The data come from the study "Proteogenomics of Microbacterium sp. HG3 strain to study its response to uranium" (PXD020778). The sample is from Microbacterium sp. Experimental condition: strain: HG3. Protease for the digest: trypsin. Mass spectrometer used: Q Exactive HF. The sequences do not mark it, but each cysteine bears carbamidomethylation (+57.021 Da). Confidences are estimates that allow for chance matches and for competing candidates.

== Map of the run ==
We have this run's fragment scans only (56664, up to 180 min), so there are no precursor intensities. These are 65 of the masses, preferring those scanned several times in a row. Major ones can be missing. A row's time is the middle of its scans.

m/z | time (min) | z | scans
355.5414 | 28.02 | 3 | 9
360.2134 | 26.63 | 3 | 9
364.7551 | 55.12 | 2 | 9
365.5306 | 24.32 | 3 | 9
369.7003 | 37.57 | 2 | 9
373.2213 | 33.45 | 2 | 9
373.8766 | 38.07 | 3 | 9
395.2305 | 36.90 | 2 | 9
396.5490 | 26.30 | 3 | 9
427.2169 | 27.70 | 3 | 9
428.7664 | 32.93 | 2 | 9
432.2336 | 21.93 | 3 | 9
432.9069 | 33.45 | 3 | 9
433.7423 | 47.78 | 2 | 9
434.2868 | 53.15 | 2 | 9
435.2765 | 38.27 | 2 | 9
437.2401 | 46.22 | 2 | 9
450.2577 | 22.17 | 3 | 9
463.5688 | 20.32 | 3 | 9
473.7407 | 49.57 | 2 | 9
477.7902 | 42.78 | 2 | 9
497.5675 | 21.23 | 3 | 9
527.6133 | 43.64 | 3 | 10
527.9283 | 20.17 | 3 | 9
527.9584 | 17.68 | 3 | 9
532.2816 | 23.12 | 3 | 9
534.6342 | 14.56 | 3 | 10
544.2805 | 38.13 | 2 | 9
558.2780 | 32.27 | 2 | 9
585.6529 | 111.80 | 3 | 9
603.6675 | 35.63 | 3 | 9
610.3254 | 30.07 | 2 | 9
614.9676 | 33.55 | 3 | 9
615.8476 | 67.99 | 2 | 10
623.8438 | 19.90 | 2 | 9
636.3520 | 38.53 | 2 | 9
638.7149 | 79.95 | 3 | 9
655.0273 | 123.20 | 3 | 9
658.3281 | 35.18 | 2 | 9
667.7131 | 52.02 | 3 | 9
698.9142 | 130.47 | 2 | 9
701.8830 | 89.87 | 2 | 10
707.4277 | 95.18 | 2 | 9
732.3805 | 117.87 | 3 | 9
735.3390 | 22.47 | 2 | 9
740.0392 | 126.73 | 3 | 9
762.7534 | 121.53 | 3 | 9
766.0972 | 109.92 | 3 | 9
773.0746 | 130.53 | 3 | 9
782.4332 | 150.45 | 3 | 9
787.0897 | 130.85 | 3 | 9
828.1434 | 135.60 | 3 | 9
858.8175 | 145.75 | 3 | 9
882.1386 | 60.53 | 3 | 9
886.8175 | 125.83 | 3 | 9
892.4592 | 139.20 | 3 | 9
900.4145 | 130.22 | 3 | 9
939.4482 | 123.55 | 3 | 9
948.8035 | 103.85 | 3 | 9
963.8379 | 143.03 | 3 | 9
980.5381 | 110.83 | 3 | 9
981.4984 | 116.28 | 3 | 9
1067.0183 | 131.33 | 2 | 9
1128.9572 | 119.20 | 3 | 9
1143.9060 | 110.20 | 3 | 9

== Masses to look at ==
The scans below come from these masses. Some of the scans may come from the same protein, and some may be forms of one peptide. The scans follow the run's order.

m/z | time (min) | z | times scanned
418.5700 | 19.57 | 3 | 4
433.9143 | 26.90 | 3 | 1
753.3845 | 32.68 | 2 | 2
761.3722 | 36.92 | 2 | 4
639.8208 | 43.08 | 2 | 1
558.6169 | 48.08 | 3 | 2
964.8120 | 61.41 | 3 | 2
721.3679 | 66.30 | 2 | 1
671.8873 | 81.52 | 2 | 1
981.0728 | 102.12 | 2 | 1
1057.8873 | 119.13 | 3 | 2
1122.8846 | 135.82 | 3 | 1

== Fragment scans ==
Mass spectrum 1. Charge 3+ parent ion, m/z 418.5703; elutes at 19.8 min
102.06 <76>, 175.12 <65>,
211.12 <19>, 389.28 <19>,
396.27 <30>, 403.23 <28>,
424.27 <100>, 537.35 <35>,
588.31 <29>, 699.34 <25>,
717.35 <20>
Peptide candidates:
1. ARPVIEGQLDR, probability 0.99
Fragment assignments: 102.06 is imm. E, 175.12 is y1, 211.12 is b2-NH3, 396.27 is a4, 403.23 is y3, 424.27 is b4, 537.35 is b5, 588.31 is y5, 699.34 is y6-H2O

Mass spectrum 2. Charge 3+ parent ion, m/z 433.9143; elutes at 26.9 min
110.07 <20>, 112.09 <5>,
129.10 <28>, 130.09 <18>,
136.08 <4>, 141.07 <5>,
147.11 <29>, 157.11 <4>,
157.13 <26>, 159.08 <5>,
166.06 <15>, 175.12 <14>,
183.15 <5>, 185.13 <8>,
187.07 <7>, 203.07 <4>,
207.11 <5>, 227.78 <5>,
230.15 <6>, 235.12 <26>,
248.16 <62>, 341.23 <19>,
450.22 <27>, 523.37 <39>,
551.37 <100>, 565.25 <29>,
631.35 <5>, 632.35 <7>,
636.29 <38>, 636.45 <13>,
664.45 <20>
Peptide candidates:
1. ALRPLIADSDTK, probability 0.99
Fragment assignments: 112.09 is imm. R-NH3, 129.10 is y1-H2O, 130.09 is y1-NH3, 147.11 is y1, 157.13 is a2, 159.08 is AD-CO internal, 185.13 is b2, 187.07 is AD internal, 203.07 is DS internal, 230.15 is y2-H2O, 248.16 is y2, 341.23 is b3, 450.22 is y4, 523.37 is a5, 551.37 is b5, 565.25 is y5, 636.29 is y6, 636.45 is a6, 664.45 is b6

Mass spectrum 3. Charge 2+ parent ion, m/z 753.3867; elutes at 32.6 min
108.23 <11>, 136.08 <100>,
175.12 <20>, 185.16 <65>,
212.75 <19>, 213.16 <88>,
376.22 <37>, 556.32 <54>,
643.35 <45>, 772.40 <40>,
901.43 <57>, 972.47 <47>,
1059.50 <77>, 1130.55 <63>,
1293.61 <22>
Peptide candidates:
1. VLYASAEESPGQVR, probability 0.99
Fragment assignments: 136.08 is imm. Y, 175.12 is y1, 185.16 is a2, 213.16 is b2, 376.22 is b3, 556.32 is y5, 643.35 is y6, 772.40 is y7, 901.43 is y8, 972.47 is y9, 1059.50 is y10, 1130.55 is y11, 1293.61 is y12

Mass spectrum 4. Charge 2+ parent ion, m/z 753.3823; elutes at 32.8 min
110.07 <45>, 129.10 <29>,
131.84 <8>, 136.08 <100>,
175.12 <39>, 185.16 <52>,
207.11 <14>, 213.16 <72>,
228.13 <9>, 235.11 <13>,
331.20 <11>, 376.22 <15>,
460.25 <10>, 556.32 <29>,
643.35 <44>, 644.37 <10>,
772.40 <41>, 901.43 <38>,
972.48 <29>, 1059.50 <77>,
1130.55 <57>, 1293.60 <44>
Same precursor as scan 3 and at about the same time. The peaks in common include that scan's y5, y6, y7, y8, y9, y10, y11 and y12.
Peptide candidates:
1. VLYASAEESPGQVR, probability 0.99
Fragment assignments: 136.08 is imm. Y, 175.12 is y1, 185.16 is a2, 207.11 is YA-CO internal, 213.16 is b2, 228.13 is QV internal, 235.11 is YA internal, 376.22 is b3, 556.32 is y5, 643.35 is y6, 772.40 is y7, 901.43 is y8, 972.48 is y9, 1059.50 is y10, 1130.55 is y11, 1293.60 is y12

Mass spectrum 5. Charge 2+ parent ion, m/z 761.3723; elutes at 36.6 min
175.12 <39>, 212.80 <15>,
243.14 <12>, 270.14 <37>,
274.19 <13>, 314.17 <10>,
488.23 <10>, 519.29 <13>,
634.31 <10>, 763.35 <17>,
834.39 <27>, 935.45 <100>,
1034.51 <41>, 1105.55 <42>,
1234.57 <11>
Peptide candidates:
1. SSIEAVTAEDSVSAR, probability 0.99
Fragment assignments: 175.12 is y1, 243.14 is IE internal, 270.14 is b3-H2O, 314.17 is IEA internal, 488.23 is b5, 519.29 is y5, 634.31 is y6, 763.35 is y7, 834.39 is y8, 935.45 is y9, 1034.51 is y10, 1105.55 is y11

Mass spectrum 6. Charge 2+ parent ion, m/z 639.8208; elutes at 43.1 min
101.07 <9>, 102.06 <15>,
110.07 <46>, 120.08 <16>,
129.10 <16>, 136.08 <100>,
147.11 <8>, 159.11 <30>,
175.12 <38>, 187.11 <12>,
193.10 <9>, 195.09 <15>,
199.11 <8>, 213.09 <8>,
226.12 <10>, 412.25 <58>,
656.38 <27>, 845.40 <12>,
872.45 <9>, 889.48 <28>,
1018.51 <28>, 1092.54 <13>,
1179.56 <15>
Peptide candidates:
1. VSGYDTPFPPAK, probability 0.99
Fragment assignments: 120.08 is imm. F, 129.10 is y1-H2O, 136.08 is imm. Y, 147.11 is y1, 159.11 is a2, 187.11 is b2, 199.11 is TP internal, 226.12 is b3-H2O, 412.25 is y4, 656.38 is y6, 872.45 is y8, 1092.54 is y10, 1179.56 is y11

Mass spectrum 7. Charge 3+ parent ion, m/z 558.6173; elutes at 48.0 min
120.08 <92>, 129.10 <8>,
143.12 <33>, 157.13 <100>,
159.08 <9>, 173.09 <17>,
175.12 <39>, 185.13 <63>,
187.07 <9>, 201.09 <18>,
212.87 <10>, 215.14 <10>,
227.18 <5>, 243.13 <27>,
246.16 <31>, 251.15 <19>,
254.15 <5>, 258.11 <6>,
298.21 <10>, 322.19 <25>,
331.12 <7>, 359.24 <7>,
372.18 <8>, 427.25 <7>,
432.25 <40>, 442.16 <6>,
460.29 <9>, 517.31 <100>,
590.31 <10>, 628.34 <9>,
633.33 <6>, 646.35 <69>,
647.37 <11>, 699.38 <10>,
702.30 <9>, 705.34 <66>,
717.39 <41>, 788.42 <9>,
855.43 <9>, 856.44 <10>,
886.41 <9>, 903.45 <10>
Peptide candidates:
1. AIIEESQDAAEGTLAR, probability 0.99
Fragment assignments: 157.13 is a2, 159.08 is GT internal, 173.09 is AE-CO internal, 175.12 is y1, 185.13 is b2, 187.07 is DA internal, 201.09 is AE internal, 215.14 is TL internal, 227.18 is II internal, 243.13 is IE internal, 246.16 is y2, 258.11 is DAA internal, 298.21 is b3, 331.12 is SQD internal, 359.24 is y3, 372.18 is IEE internal, 427.25 is b4, 460.29 is y4, 517.31 is y5, 628.34 is y6-H2O, 646.35 is y6, 699.38 is y7-H2O, 717.39 is y7, 788.42 is y8, 886.41 is b8, 903.45 is y9

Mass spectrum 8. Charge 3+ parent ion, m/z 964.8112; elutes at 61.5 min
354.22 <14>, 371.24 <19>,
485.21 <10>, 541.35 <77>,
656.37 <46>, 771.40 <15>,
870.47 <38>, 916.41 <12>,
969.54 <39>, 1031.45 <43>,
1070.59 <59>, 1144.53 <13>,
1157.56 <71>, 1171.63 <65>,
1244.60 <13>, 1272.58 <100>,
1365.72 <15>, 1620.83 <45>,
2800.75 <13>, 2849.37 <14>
Peptide candidates:
1. DPAERDFAELQPGTGHTTVVDDVAPVR, probability 0.90
Fragment assignments: 354.22 is y3-NH3, 371.24 is y3, 541.35 is y5, 656.37 is y6, 771.40 is y7, 870.47 is y8, 969.54 is y9, 1031.45 is b9, 1070.59 is y10, 1144.53 is b10, 1171.63 is y11, 1272.58 is b11, 1365.72 is y13, 1620.83 is y16

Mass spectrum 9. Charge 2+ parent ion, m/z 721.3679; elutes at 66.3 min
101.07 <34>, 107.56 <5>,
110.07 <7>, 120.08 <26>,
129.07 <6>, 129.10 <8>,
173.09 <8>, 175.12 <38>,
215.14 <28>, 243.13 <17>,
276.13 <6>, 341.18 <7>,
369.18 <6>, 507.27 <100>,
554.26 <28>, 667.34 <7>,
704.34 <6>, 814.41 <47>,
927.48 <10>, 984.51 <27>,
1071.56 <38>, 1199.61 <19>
Peptide candidates:
1. LEQSGIFLSYER, probability 0.99
Fragment assignments: 101.07 is imm. Q, 120.08 is imm. F, 175.12 is y1, 215.14 is a2, 243.13 is b2, 554.26 is y4, 667.34 is y5, 814.41 is y6, 927.48 is y7, 984.51 is y8, 1071.56 is y9, 1199.61 is y10

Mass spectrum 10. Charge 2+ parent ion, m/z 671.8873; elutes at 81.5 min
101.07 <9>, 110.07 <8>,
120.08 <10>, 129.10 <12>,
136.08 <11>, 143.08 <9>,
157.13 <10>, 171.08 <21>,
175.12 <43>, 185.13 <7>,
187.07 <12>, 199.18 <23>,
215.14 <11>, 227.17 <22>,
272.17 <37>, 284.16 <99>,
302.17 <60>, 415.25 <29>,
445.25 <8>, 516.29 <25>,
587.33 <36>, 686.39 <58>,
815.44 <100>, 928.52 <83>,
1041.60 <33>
Peptide candidates:
1. STLLLEVAAQAAR, probability 0.99
Fragment assignments: 101.07 is imm. Q, 143.08 is AA internal, 171.08 is b2-H2O, 175.12 is y1, 199.18 is LL-CO internal, 215.14 is TL internal, 227.17 is LL internal, 284.16 is b3-H2O, 302.17 is b3, 415.25 is b4, 445.25 is y4, 516.29 is y5, 587.33 is y6, 686.39 is y7, 815.44 is y8, 928.52 is y9, 1041.60 is y10

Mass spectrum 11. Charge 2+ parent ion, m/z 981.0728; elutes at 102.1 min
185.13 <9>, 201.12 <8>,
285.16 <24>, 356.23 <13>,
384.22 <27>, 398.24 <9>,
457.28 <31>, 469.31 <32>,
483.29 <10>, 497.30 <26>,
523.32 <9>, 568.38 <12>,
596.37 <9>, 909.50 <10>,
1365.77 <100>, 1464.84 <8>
Peptide candidates:
1. VLGGGIVPGAAILLSGEPGVGK, probability 0.60
Fragment assignments: 185.13 is AI internal, 201.12 is LS internal, 285.16 is LGGG internal, 384.22 is b5, 457.28 is y5, 469.31 is a6, 497.30 is b6, 523.32 is PGAAIL internal, 568.38 is a7, 596.37 is b7, 1365.77 is y15, 1464.84 is y16

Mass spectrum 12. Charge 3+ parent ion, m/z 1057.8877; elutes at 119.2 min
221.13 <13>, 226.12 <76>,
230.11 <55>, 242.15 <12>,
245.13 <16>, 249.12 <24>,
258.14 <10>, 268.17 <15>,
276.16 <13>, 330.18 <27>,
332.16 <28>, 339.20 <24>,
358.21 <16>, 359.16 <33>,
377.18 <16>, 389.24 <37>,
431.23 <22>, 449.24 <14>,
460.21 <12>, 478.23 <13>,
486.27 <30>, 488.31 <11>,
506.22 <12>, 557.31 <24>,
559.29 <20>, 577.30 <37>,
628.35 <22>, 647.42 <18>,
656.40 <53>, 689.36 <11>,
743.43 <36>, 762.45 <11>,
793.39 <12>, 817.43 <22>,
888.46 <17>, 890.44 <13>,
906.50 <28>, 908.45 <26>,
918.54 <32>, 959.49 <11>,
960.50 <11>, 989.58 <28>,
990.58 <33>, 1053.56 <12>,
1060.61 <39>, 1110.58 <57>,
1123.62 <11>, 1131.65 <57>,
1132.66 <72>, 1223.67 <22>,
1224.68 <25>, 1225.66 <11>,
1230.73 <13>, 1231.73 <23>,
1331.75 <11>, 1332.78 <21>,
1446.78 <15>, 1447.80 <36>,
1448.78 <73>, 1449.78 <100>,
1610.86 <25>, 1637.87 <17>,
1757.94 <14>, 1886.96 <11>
Peptide candidates:
1. VTFTQPYAPFLQAASTPQLGFYSPAVLEK, probability 0.90
Fragment assignments: 230.11 is AAS internal, 258.14 is y2-H2O, 268.17 is PAV internal, 276.16 is y2, 330.18 is b3-H2O, 332.16 is PYA internal, 339.20 is PQL internal, 358.21 is PFL internal, 377.18 is FTQ internal, 389.24 is y3, 431.23 is b4-H2O, 449.24 is b4, 478.23 is TFTQ internal, 486.27 is PFLQ internal, 488.31 is y4, 557.31 is PFLQA internal, 559.29 is b5-H2O, 577.30 is b5, 628.35 is PFLQAA internal, 656.40 is y6, 743.43 is y7, 890.44 is b8-H2O, 906.50 is y8, 908.45 is b8, 1053.56 is y9, 1110.58 is y10, 1223.67 is y11, 1224.68 is y11 iso1, 1448.78 is y13, 1449.78 is y13 iso1

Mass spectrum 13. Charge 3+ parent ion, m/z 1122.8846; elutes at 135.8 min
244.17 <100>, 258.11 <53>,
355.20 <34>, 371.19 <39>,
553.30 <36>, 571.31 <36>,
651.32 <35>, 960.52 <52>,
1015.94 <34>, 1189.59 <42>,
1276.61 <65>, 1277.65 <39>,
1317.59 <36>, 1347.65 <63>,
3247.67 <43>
Peptide candidates:
1. VVSPSTPNDAYWM[+15.9949]IQEAIASNDPVIFMEPK picked at isotope +1, probability 0.80
Fragment assignments: 244.17 is y2, 258.11 is QE internal, 355.20 is y3-H2O, 371.19 is IQE internal, 553.30 is b6-H2O, 571.31 is b6, 651.32 is y5, 960.52 is y8, 1189.59 is y10, 1276.61 is y11, 1317.59 is b12, 1347.65 is y12

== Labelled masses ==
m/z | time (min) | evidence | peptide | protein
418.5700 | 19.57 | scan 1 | ARPVIEGQLDR | -
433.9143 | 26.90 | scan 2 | ALRPLIADSDTK | -
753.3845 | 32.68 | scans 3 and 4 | VLYASAEESPGQVR | radA
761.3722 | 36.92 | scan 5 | SSIEAVTAEDSVSAR | -
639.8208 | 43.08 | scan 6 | VSGYDTPFPPAK | 2-oxoisovalerate dehydrogenase subunit beta (A0A4Y4B4M5)
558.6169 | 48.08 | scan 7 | AIIEESQDAAEGTLAR | -
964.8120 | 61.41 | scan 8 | DPAERDFAELQPGTGHTTVVDDVAPVR | -
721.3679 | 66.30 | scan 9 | LEQSGIFLSYER | Lrp/AsnC family transcriptional regulator (A0ACD4B146)
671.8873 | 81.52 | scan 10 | STLLLEVAAQAAR | radA
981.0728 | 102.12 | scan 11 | VLGGGIVPGAAILLSGEPGVGK (uncertain) | radA, if the peptide is right
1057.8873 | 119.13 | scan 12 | VTFTQPYAPFLQAASTPQLGFYSPAVLEK | Peptide ABC transporter substrate-binding protein (A0A4Y4B2U1)
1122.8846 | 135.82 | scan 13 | VVSPSTPNDAYWM[+15.9949]IQEAIASNDPVIFMEPK picked at isotope +1 (uncertain) | 2-oxoisovalerate dehydrogenase subunit beta (A0A4Y4B4M5), if the peptide is right

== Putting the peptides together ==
- Scans 3, 4 and 10: 2 peptides of DNA repair protein RadA (radA, A0ACD4B4P7, Microbacterium maritypicum). These scans cover residues 106-118 and 123-136 of its 455 residues. Scan 11 may belong here too.